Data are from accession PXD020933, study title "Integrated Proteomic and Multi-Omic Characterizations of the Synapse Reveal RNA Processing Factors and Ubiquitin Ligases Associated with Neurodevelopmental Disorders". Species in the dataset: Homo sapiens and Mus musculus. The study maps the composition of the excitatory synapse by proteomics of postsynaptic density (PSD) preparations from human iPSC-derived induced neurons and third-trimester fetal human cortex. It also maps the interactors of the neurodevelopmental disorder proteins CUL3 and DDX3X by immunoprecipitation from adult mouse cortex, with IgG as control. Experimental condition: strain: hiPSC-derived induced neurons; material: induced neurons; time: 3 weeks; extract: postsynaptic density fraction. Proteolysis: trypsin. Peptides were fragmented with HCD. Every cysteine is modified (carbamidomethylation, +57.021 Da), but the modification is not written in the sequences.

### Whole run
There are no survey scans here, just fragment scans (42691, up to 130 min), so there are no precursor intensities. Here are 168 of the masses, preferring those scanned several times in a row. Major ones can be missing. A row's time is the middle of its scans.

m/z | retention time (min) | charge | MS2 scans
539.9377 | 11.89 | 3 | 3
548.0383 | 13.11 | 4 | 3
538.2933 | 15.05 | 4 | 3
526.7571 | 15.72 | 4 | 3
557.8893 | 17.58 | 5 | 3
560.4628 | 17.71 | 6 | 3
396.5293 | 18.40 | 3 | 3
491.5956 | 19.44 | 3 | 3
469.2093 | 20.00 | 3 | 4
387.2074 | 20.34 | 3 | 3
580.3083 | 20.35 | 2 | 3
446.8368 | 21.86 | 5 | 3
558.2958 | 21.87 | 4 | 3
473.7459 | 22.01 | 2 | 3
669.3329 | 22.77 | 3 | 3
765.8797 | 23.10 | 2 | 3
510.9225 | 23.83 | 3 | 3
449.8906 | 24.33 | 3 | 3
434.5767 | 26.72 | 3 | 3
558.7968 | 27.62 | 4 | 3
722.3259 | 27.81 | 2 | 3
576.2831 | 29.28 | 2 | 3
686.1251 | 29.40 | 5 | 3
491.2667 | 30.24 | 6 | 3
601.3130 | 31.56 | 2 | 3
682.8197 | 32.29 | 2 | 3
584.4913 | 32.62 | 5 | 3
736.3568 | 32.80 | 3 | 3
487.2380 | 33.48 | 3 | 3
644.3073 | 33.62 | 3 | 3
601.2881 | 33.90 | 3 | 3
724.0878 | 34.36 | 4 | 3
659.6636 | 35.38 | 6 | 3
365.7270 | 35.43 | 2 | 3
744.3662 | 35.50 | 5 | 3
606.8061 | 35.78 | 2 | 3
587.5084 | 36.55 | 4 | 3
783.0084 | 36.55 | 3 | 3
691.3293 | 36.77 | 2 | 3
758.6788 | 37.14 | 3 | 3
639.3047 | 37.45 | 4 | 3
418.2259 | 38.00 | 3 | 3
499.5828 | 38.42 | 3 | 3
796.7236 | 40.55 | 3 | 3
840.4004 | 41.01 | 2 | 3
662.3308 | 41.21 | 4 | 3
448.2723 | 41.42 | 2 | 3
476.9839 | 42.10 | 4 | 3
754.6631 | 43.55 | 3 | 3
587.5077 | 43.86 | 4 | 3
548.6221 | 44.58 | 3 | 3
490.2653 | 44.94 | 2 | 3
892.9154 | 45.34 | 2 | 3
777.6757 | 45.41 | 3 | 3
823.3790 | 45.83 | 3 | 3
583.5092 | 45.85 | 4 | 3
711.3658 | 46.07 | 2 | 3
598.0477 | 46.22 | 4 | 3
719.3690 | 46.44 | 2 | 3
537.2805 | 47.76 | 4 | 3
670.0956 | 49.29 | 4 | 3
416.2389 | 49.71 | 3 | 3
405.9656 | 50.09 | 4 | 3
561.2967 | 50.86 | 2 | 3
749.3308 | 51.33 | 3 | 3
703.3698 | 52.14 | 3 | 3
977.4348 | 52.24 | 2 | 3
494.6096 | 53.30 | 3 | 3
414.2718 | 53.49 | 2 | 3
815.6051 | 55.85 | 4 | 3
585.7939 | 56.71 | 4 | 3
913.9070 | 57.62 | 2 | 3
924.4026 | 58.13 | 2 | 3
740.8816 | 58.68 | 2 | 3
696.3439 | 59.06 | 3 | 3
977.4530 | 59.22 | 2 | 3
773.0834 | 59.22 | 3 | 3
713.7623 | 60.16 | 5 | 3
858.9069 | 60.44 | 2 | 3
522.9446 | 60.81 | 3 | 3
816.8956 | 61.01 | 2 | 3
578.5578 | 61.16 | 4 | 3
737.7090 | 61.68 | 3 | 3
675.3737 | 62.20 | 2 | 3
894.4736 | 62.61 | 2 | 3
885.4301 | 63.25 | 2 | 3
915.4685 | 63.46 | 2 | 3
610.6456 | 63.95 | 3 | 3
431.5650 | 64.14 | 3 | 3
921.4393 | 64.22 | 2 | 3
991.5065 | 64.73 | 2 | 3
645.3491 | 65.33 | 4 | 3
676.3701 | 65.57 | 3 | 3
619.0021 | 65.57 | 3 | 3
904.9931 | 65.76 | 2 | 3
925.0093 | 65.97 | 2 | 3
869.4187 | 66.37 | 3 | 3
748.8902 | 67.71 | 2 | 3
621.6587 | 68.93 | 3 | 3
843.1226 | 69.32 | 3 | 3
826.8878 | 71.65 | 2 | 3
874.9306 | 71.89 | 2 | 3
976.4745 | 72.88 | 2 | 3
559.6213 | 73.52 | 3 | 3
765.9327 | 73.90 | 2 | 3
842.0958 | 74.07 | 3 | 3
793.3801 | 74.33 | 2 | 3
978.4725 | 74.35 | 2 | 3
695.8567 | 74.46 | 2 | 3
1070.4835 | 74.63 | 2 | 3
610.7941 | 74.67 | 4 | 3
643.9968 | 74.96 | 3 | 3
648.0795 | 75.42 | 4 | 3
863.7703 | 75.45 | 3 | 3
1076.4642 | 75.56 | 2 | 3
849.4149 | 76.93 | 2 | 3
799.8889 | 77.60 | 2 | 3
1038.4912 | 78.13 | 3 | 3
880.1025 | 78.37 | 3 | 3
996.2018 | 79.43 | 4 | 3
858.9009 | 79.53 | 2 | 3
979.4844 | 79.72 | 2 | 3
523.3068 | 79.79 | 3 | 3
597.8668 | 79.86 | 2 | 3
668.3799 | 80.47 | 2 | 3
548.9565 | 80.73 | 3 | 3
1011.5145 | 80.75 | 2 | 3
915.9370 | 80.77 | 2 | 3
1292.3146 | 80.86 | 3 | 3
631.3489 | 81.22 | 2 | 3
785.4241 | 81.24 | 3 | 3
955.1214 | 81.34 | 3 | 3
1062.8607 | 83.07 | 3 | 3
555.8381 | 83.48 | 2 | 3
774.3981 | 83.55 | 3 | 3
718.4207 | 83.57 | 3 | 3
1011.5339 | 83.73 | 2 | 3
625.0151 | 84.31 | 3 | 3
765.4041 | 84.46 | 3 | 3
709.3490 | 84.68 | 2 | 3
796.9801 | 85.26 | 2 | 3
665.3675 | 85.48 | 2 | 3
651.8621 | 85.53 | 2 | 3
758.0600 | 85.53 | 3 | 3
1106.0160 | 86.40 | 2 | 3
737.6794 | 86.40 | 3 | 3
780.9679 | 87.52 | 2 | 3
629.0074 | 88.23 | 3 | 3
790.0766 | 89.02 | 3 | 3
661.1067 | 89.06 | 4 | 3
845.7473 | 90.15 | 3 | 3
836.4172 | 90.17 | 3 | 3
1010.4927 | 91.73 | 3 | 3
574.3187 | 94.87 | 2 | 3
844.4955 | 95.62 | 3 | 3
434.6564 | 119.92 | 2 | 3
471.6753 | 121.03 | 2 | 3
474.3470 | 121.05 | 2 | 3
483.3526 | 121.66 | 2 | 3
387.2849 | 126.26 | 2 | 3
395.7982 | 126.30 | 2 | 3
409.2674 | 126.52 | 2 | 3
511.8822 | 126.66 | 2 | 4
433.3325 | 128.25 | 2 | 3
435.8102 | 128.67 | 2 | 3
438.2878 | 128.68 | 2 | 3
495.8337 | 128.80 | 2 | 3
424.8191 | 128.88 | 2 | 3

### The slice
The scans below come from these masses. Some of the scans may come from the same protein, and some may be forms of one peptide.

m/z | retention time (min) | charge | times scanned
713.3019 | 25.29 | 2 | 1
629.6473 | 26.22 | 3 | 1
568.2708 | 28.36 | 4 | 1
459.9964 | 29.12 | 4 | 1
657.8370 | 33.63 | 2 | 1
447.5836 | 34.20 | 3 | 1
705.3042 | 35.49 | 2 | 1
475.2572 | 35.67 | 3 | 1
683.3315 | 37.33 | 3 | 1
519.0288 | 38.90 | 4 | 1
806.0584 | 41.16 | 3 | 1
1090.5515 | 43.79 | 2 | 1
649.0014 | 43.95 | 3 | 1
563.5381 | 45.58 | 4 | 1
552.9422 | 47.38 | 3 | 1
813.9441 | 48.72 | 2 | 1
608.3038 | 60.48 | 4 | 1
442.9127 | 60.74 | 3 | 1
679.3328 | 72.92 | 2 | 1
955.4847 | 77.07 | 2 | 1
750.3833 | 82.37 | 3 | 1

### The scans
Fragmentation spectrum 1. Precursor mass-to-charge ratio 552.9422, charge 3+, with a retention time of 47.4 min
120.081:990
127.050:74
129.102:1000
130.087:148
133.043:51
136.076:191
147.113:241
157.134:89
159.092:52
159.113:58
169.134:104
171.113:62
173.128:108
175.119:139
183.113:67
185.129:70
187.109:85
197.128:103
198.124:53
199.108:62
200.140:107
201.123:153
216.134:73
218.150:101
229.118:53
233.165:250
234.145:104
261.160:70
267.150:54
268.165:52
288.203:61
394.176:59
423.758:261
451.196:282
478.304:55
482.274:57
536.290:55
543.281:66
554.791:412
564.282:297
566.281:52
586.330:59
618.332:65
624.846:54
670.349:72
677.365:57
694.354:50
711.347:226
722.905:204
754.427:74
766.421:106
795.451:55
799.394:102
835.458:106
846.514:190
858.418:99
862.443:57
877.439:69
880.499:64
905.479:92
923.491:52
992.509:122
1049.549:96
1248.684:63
Sequence: GDLKQQEFFLGCSK, 0.99
Protein: Neuron navigator 1 (NAV1, Q8NEY1)
Assigned peaks: {"147.11": "y(1)", "234.15": "y(2)", "394.18": "y(3)", "451.20": "y(4)", "564.28": "y(5)", "711.35": "y(6)", "858.42": "y(7)", "670.35": "b(6)", "799.39": "b(7)", "129.10": "y(1)-H2O", "130.09": "y(1)-NH3", "216.13": "y(2)-H2O", "199.11": "b(4)-NH3(2+)", "120.08": "imm F", "133.04": "imm C(cam)"}

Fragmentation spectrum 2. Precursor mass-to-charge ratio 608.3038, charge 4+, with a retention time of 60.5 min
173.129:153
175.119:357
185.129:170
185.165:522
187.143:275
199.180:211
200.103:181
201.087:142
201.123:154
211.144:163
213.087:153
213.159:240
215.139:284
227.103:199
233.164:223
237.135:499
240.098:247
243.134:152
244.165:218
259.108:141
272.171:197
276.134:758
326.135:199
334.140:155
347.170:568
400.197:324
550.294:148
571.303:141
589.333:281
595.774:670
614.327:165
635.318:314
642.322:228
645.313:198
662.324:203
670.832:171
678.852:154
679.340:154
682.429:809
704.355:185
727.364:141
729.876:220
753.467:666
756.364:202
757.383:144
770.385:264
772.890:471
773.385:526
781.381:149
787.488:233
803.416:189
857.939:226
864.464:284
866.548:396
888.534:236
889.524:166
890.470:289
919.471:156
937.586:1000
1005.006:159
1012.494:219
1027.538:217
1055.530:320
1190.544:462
Sequence: MDPASTLGLSTESIHGYSISHVK, 0.45; alternatively MDPASTLGLSTESIHGYSLSHVK, 0.45
Protein: Neuron navigator 1 (NAV1, Q8NEY1)
Assigned peaks (top candidate): {"890.47": "y(8)", "1027.54": "y(9)", "614.33": "y(11)(2+)", "678.85": "y(12)(2+)", "772.89": "y(14)(2+)", "857.94": "y(16)(2+)", "773.39": "y(14)(2+)+i"}
Likely interfering peptide: FQAIAPLTVPR/2 at m/z 606.86, with y(1) 175.12, y(2) 272.17, b(2) 276.13, b(3) 347.17, y(6) 682.43, y(7) 753.47, y(8) 866.55, y(9) 937.59

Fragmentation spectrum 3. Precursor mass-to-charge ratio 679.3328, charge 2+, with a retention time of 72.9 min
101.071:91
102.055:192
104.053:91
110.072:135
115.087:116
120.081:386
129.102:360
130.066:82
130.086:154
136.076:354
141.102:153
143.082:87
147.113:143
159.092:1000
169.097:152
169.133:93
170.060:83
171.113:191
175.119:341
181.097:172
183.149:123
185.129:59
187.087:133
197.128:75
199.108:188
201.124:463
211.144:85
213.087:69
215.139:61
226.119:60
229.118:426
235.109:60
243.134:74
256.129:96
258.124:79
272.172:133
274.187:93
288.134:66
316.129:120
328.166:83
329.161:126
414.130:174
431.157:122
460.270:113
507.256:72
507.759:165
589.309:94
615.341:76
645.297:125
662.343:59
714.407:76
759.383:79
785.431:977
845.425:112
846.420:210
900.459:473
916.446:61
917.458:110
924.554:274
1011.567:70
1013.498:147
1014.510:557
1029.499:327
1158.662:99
Sequence: AAWEDPVEWVR, 0.99
Protein: Neuron navigator 1 (NAV1, Q8NEY1)
Assigned peaks: {"175.12": "y(1)", "274.19": "y(2)", "460.27": "y(3)", "589.31": "y(4)", "785.43": "y(6)", "900.46": "y(7)", "1029.50": "y(8)", "143.08": "b(2)", "329.16": "b(3)", "115.09": "a(2)", "431.16": "internal-WED", "102.06": "imm E", "159.09": "imm W"}

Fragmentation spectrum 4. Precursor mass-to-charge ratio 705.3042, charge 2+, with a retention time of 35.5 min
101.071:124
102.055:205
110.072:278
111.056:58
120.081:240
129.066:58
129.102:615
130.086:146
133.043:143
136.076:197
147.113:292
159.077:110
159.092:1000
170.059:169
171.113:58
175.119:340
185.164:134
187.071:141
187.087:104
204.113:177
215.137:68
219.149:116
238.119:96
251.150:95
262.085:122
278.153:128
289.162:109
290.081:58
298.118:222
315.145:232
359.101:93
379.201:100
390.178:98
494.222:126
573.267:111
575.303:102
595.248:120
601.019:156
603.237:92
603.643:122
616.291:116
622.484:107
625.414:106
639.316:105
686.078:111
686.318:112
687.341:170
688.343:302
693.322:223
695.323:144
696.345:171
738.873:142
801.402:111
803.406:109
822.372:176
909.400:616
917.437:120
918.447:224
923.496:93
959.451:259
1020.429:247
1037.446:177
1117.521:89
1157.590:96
Sequence: GEWQSEAQDTMK, 0.99
Protein: Gamma-aminobutyric acid type B receptor subunit 1 (GABBR1, Q9UBS5)
Assigned peaks: {"147.11": "y(1)", "278.15": "y(2)", "379.20": "y(3)", "494.22": "y(4)", "693.32": "y(6)", "822.37": "y(7)", "909.40": "y(8)", "1037.45": "y(9)", "187.07": "b(2)", "129.10": "y(1)-H2O", "130.09": "y(1)-NH3", "1020.43": "y(9)-NH3", "159.08": "a(2)", "101.07": "imm Q", "102.06": "imm E", "159.09": "imm W"}

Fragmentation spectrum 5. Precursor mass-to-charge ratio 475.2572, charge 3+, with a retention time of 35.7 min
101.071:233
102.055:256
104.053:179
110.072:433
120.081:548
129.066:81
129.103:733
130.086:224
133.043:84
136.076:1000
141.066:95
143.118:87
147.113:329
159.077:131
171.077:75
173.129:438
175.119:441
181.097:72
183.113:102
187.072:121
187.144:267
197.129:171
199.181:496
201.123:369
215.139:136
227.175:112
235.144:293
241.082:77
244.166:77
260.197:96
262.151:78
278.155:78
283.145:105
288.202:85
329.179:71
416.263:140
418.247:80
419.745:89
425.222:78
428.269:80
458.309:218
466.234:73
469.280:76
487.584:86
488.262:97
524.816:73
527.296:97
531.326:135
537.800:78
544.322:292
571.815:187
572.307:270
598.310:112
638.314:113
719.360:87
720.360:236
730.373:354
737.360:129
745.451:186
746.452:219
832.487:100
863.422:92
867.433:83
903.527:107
Sequence: VYQEASTILKDR selected as M+1, 0.85
Protein: Phospholipid-transporting ATPase IB (ATP8A2, Q9NTI2)
Assigned peaks: {"175.12": "y(1)", "418.25": "y(3)", "531.33": "y(4)", "745.45": "y(6)", "832.49": "y(7)", "903.53": "y(8)", "571.82": "y(10)-H2O(2+)", "572.31": "y(10)-NH3(2+)", "235.14": "a(2)", "101.07": "imm Q", "102.06": "imm E", "136.08": "imm Y", "746.45": "y(6)+i"}

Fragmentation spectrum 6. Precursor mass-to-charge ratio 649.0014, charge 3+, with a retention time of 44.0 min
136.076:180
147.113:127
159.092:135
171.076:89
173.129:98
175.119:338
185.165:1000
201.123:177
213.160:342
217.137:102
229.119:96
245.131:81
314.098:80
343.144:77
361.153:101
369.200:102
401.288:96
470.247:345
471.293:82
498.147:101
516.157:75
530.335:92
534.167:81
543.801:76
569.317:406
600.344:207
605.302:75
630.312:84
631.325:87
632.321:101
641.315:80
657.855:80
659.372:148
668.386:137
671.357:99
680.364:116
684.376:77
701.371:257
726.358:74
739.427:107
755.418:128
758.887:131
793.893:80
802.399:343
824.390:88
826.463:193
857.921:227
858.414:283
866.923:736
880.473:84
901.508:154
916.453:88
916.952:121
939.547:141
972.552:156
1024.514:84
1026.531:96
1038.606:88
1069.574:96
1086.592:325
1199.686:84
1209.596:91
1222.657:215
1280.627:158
Sequence: LVESDSDINANKEELLR, 0.99
Protein: Neuron navigator 1 (NAV1, Q8NEY1)
Assigned peaks: {"175.12": "y(1)", "401.29": "y(3)", "530.34": "y(4)", "659.37": "y(5)", "901.51": "y(7)", "972.55": "y(8)", "1086.59": "y(9)", "543.80": "y(9)(2+)", "1199.69": "y(10)", "600.34": "y(10)(2+)", "657.86": "y(11)(2+)", "701.37": "y(12)(2+)", "758.89": "y(13)(2+)", "802.40": "y(14)(2+)", "866.92": "y(15)(2+)", "916.45": "y(16)(2+)", "213.16": "b(2)", "1069.57": "y(9)-NH3", "793.89": "y(14)-NH3(2+)", "857.92": "y(15)-H2O(2+)", "858.41": "y(15)-NH3(2+)", "185.17": "a(2)", "201.12": "internal-VE-CO", "229.12": "internal-VE", "916.95": "y(16)(2+)+i"}

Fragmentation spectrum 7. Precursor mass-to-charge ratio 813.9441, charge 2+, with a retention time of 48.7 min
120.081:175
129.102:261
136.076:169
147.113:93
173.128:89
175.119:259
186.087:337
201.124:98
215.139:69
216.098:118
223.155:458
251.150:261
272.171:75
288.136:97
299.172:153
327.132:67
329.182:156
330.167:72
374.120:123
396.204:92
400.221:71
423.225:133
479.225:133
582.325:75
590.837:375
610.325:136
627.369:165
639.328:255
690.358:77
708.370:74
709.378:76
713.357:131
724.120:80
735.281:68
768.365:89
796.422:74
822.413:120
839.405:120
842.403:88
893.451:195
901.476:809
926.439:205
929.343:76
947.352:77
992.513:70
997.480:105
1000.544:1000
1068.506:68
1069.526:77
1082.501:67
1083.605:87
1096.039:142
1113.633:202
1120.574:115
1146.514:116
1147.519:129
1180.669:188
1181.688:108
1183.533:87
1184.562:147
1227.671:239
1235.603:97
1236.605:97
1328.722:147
Sequence: GQLTNIVSPTAATTPR, 0.99
Protein: Neuron navigator 1 (NAV1, Q8NEY1)
Assigned peaks: {"175.12": "y(1)", "272.17": "y(2)", "901.48": "y(9)", "1000.54": "y(10)", "1113.63": "y(11)", "1227.67": "y(12)", "1328.72": "y(13)", "186.09": "b(2)", "299.17": "b(3)", "400.22": "b(4)", "610.33": "b(6)-NH3", "796.42": "b(8)-NH3", "329.18": "internal-LTN"}

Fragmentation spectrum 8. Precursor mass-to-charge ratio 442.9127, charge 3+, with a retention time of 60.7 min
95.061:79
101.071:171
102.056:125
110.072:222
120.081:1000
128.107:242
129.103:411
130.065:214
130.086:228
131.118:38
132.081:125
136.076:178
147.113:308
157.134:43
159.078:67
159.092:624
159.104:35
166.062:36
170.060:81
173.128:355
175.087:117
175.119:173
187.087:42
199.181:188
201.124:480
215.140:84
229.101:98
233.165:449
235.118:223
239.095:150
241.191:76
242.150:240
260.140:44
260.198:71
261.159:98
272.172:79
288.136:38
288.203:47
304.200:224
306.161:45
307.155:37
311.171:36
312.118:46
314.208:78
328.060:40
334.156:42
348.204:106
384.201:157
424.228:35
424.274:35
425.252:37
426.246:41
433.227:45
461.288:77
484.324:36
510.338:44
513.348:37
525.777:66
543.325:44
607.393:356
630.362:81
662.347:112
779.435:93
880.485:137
Sequence: LFWTGDPHLIK, 0.99
Protein: NBAS subunit of NRZ tethering complex (NBAS, A2RRP1)
Assigned peaks: {"147.11": "y(1)", "260.20": "y(2)", "510.34": "y(4)", "607.39": "y(5)", "304.20": "y(5)(2+)", "779.44": "y(7)", "880.49": "y(8)", "261.16": "b(2)", "129.10": "y(1)-H2O", "130.09": "y(1)-NH3", "233.17": "a(2)", "159.08": "internal-TG", "235.12": "internal-PH", "260.14": "internal-WT-CO", "288.14": "internal-WT", "306.16": "internal-FW-CO", "334.16": "internal-FW", "348.20": "internal-PHL", "461.29": "internal-PHLI", "110.07": "imm H", "120.08": "imm F", "159.09": "imm W"}

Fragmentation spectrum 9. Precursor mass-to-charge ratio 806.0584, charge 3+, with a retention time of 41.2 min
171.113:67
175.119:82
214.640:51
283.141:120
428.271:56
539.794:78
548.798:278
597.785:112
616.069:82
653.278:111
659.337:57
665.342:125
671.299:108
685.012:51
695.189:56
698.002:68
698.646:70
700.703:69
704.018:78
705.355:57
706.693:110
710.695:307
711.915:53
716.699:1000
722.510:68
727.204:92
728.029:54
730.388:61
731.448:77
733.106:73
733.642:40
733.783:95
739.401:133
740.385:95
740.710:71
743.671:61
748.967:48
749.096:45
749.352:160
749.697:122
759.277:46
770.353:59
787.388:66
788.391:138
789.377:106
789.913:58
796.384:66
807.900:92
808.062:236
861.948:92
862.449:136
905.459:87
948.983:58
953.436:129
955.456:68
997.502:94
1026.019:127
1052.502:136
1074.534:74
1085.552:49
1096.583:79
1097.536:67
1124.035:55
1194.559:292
Sequence: VAPGPSSGSTPGQVPGSSALSS(ph)PRR, 0.60; alternatively VAPGPSSGSTPGQVPGSSALS(ph)SPRR, 0.10; alternatively VAPGPSSGSTPGQVPGSS(ph)ALSSPRR, 0.10; alternatively VAPGPSSGSTPGQVPGS(ph)SALSSPRR, 0.10
Protein: Neuron navigator 1 (NAV1, Q8NEY1)
Assigned peaks (top candidate): {"175.12": "y(1)", "428.27": "y(3)", "214.64": "y(3)(2+)", "1194.56": "y(11)", "597.79": "y(11)(2+)", "788.39": "y(15)(2+)", "749.35": "y(23)(3+)", "171.11": "b(2)", "1096.58": "y(11)-H3PO4", "548.80": "y(11)-H3PO4(2+)", "739.40": "y(15)-H3PO4(2+)", "861.95": "y(18)-H3PO4(2+)", "905.46": "y(19)-H3PO4(2+)", "948.98": "y(20)-H3PO4(2+)", "997.50": "y(21)-H3PO4(2+)", "1026.02": "y(22)-H3PO4(2+)", "1074.53": "y(23)-H3PO4(2+)", "283.14": "internal-PGQ", "862.45": "y(18)-H3PO4(2+)+i"}

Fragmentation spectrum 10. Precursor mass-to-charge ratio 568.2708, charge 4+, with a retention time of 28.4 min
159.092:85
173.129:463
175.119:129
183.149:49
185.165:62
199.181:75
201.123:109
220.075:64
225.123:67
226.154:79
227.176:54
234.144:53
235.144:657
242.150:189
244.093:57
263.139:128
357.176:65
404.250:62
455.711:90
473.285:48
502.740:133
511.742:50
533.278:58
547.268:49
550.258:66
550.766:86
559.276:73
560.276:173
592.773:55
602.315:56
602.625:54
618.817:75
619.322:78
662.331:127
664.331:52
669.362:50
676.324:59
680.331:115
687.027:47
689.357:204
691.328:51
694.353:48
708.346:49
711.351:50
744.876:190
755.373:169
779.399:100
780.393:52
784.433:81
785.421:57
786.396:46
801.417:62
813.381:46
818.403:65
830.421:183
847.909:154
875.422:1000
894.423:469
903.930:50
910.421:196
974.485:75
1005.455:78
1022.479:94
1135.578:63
Sequence: SICSQGQWSTPKPHCQVNR, 0.99
Protein: Gamma-aminobutyric acid type B receptor subunit 1 (GABBR1, Q9UBS5)
Assigned peaks: {"175.12": "y(1)", "676.32": "y(5)", "813.38": "y(6)", "910.42": "y(7)", "1135.58": "y(9)", "618.82": "y(10)(2+)", "662.33": "y(11)(2+)", "755.37": "y(12)(2+)", "847.91": "y(14)(2+)", "201.12": "b(2)", "173.13": "a(2)", "159.09": "imm W", "619.32": "y(10)(2+)+i"}

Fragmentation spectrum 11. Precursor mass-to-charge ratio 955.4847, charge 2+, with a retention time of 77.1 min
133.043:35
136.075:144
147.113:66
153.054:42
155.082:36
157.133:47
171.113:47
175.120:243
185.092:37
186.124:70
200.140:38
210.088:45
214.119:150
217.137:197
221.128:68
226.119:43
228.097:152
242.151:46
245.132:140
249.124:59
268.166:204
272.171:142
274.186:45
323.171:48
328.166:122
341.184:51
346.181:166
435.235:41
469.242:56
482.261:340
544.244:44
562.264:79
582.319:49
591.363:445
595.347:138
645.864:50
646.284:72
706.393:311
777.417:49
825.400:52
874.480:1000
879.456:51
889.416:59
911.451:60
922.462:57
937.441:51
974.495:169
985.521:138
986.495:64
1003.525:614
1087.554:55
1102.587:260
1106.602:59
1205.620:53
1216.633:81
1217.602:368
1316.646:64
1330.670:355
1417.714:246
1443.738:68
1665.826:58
Sequence: MLTFSNNVEPAN(deam)GFLVR, 0.99
Protein: Neuron navigator 1 (NAV1, Q8NEY1)
Assigned peaks: {"175.12": "y(1)", "274.19": "y(2)", "591.36": "y(5)", "706.39": "y(6)", "777.42": "y(7)", "874.48": "y(8)", "1003.53": "y(9)", "1102.59": "y(10)", "1216.63": "y(11)", "1330.67": "y(12)", "1417.71": "y(13)", "1665.83": "y(15)", "245.13": "b(2)", "346.18": "b(3)", "985.52": "y(9)-H2O", "986.50": "y(9)-NH3", "328.17": "b(3)-H2O", "562.26": "b(5)-H2O", "889.42": "b(8)-H2O", "217.14": "a(2)", "186.12": "internal-NV-CO", "214.12": "internal-NV", "221.13": "internal-TF-CO", "249.12": "internal-TF"}

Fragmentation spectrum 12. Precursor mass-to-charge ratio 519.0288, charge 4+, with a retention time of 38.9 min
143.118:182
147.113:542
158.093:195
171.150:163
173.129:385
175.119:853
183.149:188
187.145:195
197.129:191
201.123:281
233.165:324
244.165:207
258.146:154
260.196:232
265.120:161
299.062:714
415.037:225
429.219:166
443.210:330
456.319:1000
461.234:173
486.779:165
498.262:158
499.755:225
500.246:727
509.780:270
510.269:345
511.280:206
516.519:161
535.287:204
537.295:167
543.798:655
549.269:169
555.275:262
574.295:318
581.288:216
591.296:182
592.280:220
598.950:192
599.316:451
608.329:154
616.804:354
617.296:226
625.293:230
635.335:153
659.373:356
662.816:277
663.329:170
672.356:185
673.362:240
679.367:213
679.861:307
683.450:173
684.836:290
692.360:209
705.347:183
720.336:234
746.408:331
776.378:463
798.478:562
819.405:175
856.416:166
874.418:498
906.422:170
Against scan 6, the neutral mass is about 128.10 Da heavier. Shared peaks include that scan's y(1), y(5) and y(9)(2+).
Sequence: KLVESDSDINANKEELLR, 0.90
Protein: Neuron navigator 1 (NAV1, Q8NEY1)
Assigned peaks: {"175.12": "y(1)", "659.37": "y(5)", "486.78": "y(8)(2+)", "543.80": "y(9)(2+)", "672.36": "b(6)", "874.42": "b(8)", "158.09": "y(1)-NH3", "535.29": "y(9)-NH3(2+)", "692.36": "y(12)-H2O(2+)"}

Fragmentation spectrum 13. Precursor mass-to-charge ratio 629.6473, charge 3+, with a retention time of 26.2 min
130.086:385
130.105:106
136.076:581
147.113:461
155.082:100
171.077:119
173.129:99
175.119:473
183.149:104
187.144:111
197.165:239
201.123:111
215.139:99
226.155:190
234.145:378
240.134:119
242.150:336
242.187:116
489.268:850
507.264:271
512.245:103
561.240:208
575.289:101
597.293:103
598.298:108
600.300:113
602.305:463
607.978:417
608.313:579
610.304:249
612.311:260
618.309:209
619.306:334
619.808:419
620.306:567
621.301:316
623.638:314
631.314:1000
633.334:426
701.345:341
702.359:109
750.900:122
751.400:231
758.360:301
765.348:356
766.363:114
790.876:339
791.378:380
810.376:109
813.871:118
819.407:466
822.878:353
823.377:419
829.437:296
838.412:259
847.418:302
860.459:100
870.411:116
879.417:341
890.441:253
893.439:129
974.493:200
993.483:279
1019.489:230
Sequence: KLEYDSGSLKM(ox)EPGTSK selected as M+1, 0.99
Protein: Neuron navigator 1 (NAV1, Q8NEY1)
Assigned peaks: {"147.11": "y(1)", "234.15": "y(2)", "489.27": "y(5)", "618.31": "y(6)", "765.35": "y(7)", "893.44": "y(8)", "619.31": "y(12)(2+)", "758.36": "y(14)(2+)", "822.88": "y(15)(2+)", "879.42": "y(16)(2+)", "242.19": "b(2)", "993.48": "b(9)", "870.41": "b(16)(2+)", "130.09": "y(1)-NH3", "600.30": "y(6)-H2O", "701.35": "y(7)-CH4SO", "829.44": "y(8)-CH4SO", "610.30": "y(12)-H2O(2+)", "790.88": "y(15)-CH4SO(2+)", "813.87": "y(15)-H2O(2+)", "847.42": "y(16)-CH4SO(2+)", "631.31": "b(5)-H2O", "607.98": "prec-CH4SO(3+)", "623.64": "prec-NH3(3+)", "136.08": "imm Y", "608.31": "prec-CH4SO(3+)+i", "619.81": "y(12)(2+)+i", "620.31": "y(12)(2+)+2i", "791.38": "y(15)-CH4SO(2+)+i", "823.38": "y(15)(2+)+i"}

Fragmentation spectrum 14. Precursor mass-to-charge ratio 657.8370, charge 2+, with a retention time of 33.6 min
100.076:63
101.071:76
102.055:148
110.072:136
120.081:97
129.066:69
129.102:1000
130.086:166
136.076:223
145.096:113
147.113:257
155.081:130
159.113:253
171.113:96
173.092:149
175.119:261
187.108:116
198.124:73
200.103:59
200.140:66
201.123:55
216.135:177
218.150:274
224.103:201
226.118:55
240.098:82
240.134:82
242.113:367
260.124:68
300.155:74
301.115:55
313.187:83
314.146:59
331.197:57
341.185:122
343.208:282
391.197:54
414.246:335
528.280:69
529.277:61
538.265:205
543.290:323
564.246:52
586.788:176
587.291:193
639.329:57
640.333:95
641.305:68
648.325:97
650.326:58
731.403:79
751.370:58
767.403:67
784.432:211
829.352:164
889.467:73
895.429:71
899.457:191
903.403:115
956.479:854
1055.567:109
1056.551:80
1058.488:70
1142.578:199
Sequence: ATSVGDQLEAPAR, 0.99
Protein: Phospholipid-transporting ATPase IB (ATP8A2, Q9NTI2)
Assigned peaks: {"175.12": "y(1)", "343.21": "y(3)", "414.25": "y(4)", "543.29": "y(5)", "784.43": "y(7)", "899.46": "y(8)", "956.48": "y(9)", "528.28": "y(10)(2+)", "1142.58": "y(11)", "173.09": "b(2)", "260.12": "b(3)", "767.40": "y(7)-NH3", "155.08": "b(2)-H2O", "242.11": "b(3)-H2O", "341.19": "b(4)-H2O", "145.10": "a(2)", "240.13": "internal-APA", "301.12": "internal-GDQ", "101.07": "imm Q", "102.06": "imm E"}

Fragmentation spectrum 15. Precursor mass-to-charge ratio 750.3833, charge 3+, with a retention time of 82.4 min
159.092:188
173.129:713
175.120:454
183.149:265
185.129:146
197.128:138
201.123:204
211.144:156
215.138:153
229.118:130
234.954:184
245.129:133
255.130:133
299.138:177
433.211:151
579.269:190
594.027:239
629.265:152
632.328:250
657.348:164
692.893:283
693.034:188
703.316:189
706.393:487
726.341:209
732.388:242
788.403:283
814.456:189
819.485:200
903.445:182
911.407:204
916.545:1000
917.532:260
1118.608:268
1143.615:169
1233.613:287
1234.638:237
Sequence: TVKDSTPSSLDSDPLMAMLLK, 0.90
Protein: Neuron navigator 1 (NAV1, Q8NEY1)
Assigned peaks: {"706.39": "y(6)", "819.49": "y(7)", "916.55": "y(8)", "1118.61": "y(10)", "1233.61": "y(11)", "201.12": "b(2)", "632.33": "b(6)", "903.45": "b(9)", "173.13": "a(2)", "657.35": "internal-PLMAML"}

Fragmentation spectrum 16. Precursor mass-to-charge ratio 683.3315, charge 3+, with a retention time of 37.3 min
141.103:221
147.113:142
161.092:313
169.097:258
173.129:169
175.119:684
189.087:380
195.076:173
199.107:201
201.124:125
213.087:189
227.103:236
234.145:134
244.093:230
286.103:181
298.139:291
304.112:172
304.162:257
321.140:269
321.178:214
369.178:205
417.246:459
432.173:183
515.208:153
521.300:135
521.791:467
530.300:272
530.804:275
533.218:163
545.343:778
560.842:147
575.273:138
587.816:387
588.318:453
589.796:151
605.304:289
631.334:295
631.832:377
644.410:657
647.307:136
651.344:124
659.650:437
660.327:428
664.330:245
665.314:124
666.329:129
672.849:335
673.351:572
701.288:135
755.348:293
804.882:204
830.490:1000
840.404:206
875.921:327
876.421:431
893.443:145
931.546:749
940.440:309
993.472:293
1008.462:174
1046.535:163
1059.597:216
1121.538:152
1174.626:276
Sequence: APEAAVSEDGKSDDELLSSK, 0.99
Protein: Neuron navigator 1 (NAV1, Q8NEY1)
Assigned peaks: {"147.11": "y(1)", "234.15": "y(2)", "321.18": "y(3)", "161.09": "y(3)(2+)", "993.47": "y(9)", "589.80": "y(11)(2+)", "647.31": "y(12)(2+)", "804.88": "y(15)(2+)", "840.40": "y(16)(2+)", "875.92": "y(17)(2+)", "940.44": "y(18)(2+)", "659.65": "y(19)(3+)", "169.10": "b(2)", "298.14": "b(3)", "369.18": "b(4)", "755.35": "b(8)", "141.10": "a(2)", "876.42": "y(17)(2+)+i"}

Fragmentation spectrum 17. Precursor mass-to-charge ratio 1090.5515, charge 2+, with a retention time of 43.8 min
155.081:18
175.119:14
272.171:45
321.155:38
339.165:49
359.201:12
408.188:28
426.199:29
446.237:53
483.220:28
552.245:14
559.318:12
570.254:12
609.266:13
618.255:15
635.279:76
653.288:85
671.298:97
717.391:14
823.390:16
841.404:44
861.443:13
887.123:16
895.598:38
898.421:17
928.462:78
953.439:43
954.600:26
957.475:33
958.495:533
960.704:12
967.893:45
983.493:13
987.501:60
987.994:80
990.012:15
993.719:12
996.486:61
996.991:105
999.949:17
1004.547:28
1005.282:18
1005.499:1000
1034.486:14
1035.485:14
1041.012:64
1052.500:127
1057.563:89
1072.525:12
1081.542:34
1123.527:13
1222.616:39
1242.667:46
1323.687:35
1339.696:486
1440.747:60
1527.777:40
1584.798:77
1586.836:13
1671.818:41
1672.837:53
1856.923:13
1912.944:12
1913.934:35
Sequence: VAPGPSSGSTPGQVPGSSALSSPR, 0.99
Protein: Neuron navigator 1 (NAV1, Q8NEY1)
Assigned peaks: {"175.12": "y(1)", "272.17": "y(2)", "359.20": "y(3)", "446.24": "y(4)", "559.32": "y(5)", "717.39": "y(7)", "861.44": "y(9)", "958.50": "y(10)", "1057.56": "y(11)", "1339.70": "y(14)", "1440.75": "y(15)", "1527.78": "y(16)", "1584.80": "y(17)", "1671.82": "y(18)", "928.46": "y(20)(2+)", "1912.94": "y(21)", "1005.50": "y(22)(2+)", "1041.01": "y(23)(2+)", "841.40": "b(10)", "1123.53": "b(13)", "1222.62": "b(14)", "996.49": "y(22)-H2O(2+)", "996.99": "y(22)-NH3(2+)", "823.39": "b(10)-H2O", "1081.54": "prec-H2O(2+)", "155.08": "internal-PG", "339.17": "internal-PGPS", "426.20": "internal-PGPSS", "483.22": "internal-PGPSSG"}

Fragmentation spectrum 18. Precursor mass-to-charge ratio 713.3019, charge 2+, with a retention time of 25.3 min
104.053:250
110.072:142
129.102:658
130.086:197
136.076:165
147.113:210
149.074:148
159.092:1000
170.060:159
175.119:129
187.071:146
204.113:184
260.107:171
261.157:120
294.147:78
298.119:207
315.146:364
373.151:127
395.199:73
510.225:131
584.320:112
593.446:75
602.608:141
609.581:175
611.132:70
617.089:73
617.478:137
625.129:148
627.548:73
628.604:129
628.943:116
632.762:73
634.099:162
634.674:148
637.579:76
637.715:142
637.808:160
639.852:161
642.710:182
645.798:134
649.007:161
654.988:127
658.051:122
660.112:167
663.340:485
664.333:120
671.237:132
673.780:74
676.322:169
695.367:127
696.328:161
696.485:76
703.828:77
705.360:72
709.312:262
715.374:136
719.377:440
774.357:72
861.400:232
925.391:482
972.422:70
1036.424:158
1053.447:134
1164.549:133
Relative to scan 4, the neutral mass is about 16.00 Da heavier. Shared peaks include scan 4's b(2) and y(1). Moved by the same mass: that scan's y(2) to 294.15, y(3) to 395.20, y(4) to 510.23, y(6) to 709.31, y(8) to 925.39.
Sequence: GEWQSEAQDTM(ox)K, 0.99
Protein: Gamma-aminobutyric acid type B receptor subunit 1 (GABBR1, Q9UBS5)
Assigned peaks: {"147.11": "y(1)", "294.15": "y(2)", "395.20": "y(3)", "510.23": "y(4)", "709.31": "y(6)", "925.39": "y(8)", "1053.45": "y(9)", "187.07": "b(2)", "373.15": "b(3)", "129.10": "y(1)-H2O", "130.09": "y(1)-NH3", "861.40": "y(8)-CH4SO", "1036.42": "y(9)-NH3", "104.05": "imm M", "159.09": "imm W"}

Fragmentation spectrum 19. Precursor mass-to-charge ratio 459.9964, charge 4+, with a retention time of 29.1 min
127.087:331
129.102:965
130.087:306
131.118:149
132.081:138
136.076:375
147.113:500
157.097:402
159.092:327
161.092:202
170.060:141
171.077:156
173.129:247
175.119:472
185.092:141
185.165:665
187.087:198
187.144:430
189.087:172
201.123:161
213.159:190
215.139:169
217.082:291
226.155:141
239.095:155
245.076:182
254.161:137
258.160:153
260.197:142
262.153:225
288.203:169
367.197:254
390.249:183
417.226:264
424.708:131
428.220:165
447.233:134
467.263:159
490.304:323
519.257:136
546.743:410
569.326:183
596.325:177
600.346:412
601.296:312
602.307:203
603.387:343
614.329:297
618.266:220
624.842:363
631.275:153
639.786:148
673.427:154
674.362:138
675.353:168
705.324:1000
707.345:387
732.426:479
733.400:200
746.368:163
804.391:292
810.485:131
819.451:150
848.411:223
Sequence: KPPSGIARPSTSGSFGYK, 0.90
Protein: Neuron navigator 1 (NAV1, Q8NEY1)
Assigned peaks: {"147.11": "y(1)", "367.20": "y(3)", "601.30": "y(5)", "226.16": "b(2)", "467.26": "b(5)", "129.10": "y(1)-H2O", "130.09": "y(1)-NH3", "136.08": "imm Y"}

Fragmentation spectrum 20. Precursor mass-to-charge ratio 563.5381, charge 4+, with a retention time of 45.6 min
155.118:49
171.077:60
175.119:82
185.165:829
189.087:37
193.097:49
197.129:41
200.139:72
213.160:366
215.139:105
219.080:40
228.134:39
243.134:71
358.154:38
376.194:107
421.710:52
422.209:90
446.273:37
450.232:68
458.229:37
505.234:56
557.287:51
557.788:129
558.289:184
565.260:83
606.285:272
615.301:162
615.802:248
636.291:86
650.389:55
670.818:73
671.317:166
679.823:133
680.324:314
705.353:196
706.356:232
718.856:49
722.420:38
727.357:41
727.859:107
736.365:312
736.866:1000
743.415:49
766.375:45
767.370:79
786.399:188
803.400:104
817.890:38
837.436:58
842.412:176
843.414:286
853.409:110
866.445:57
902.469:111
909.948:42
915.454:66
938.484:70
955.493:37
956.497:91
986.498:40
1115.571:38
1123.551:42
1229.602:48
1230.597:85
Sequence: IVGYIACTHLHAPQEDSAIR, 0.90
Protein: Sphingomyelin phosphodiesterase 3 (SMPD3, Q9NY59)
Assigned peaks: {"175.12": "y(1)", "446.27": "y(4)", "915.45": "y(8)", "458.23": "y(8)(2+)", "986.50": "y(9)", "1123.55": "y(10)", "817.89": "y(14)(2+)", "853.41": "y(15)(2+)", "909.95": "y(16)(2+)", "213.16": "b(2)", "185.17": "a(2)"}

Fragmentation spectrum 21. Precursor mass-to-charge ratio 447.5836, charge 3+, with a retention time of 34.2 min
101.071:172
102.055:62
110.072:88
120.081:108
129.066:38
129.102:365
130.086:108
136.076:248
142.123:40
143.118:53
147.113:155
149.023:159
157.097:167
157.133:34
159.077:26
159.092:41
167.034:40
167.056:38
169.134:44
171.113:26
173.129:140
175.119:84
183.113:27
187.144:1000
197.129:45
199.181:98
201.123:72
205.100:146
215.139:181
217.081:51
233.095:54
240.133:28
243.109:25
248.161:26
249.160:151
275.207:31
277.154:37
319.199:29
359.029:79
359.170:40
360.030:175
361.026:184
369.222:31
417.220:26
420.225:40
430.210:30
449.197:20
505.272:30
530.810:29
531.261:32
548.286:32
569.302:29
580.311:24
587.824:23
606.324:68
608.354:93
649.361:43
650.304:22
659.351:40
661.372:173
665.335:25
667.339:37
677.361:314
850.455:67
Sequence: TIYLNQPHLNK, 0.90
Protein: Phospholipid-transporting ATPase IB (ATP8A2, Q9NTI2)
Assigned peaks: {"147.11": "y(1)", "608.35": "y(5)", "850.46": "y(7)", "215.14": "b(2)", "129.10": "y(1)-H2O", "130.09": "y(1)-NH3", "417.22": "y(7)-NH3(2+)", "197.13": "b(2)-H2O", "187.14": "a(2)", "101.07": "imm Q", "110.07": "imm H", "136.08": "imm Y"}

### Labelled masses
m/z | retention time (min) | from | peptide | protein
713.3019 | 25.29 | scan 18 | GEWQSEAQDTM(ox)K | GABBR1
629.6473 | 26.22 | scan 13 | KLEYDSGSLKM(ox)EPGTSK selected as M+1 | NAV1
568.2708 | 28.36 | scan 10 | SICSQGQWSTPKPHCQVNR | GABBR1
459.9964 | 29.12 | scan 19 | KPPSGIARPSTSGSFGYK | NAV1
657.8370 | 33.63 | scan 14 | ATSVGDQLEAPAR | ATP8A2
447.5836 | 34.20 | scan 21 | TIYLNQPHLNK | ATP8A2
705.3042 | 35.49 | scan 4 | GEWQSEAQDTMK | GABBR1
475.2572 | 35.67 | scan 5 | VYQEASTILKDR selected as M+1 | ATP8A2
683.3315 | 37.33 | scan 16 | APEAAVSEDGKSDDELLSSK | NAV1
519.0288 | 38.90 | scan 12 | KLVESDSDINANKEELLR | NAV1
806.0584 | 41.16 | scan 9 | VAPGPSSGSTPGQVPGSSALSS(ph)PRR (site uncertain) | NAV1
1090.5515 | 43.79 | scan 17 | VAPGPSSGSTPGQVPGSSALSSPR | NAV1
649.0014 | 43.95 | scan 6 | LVESDSDINANKEELLR | NAV1
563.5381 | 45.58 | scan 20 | IVGYIACTHLHAPQEDSAIR | SMPD3
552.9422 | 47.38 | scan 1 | GDLKQQEFFLGCSK | NAV1
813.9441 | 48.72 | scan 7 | GQLTNIVSPTAATTPR | NAV1
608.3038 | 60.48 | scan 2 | MDPASTLGLSTESIHGYSISHVK (I or L uncertain) | NAV1
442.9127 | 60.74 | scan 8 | LFWTGDPHLIK | NBAS
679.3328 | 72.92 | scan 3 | AAWEDPVEWVR | NAV1
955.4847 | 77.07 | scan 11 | MLTFSNNVEPAN(deam)GFLVR | NAV1
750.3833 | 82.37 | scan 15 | TVKDSTPSSLDSDPLMAMLLK | NAV1

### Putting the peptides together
- Scans 1, 2, 3, 6, 7, 9, 11, 12, 13, 15, 16, 17 and 19: 13 peptides of Neuron navigator 1 (NAV1, Q8NEY1). These scans cover residues 188-207, 483-499, 591-608, 993-1008, 1361-1385, 1435-1448, 1473-1495, 1676-1692, 1697-1714, 1786-1796 and 1832-1852 of its 1877 residues.
- Scans 4, 10 and 18: 2 peptides of Gamma-aminobutyric acid type B receptor subunit 1 (GABBR1, Q9UBS5). These scans cover residues 143-161 and 864-875 of its 961 residues.
- Scans 5, 14 and 21: 3 peptides of Phospholipid-transporting ATPase IB (ATP8A2, Q9NTI2). These scans cover residues 44-67 and 645-656 of its 1188 residues.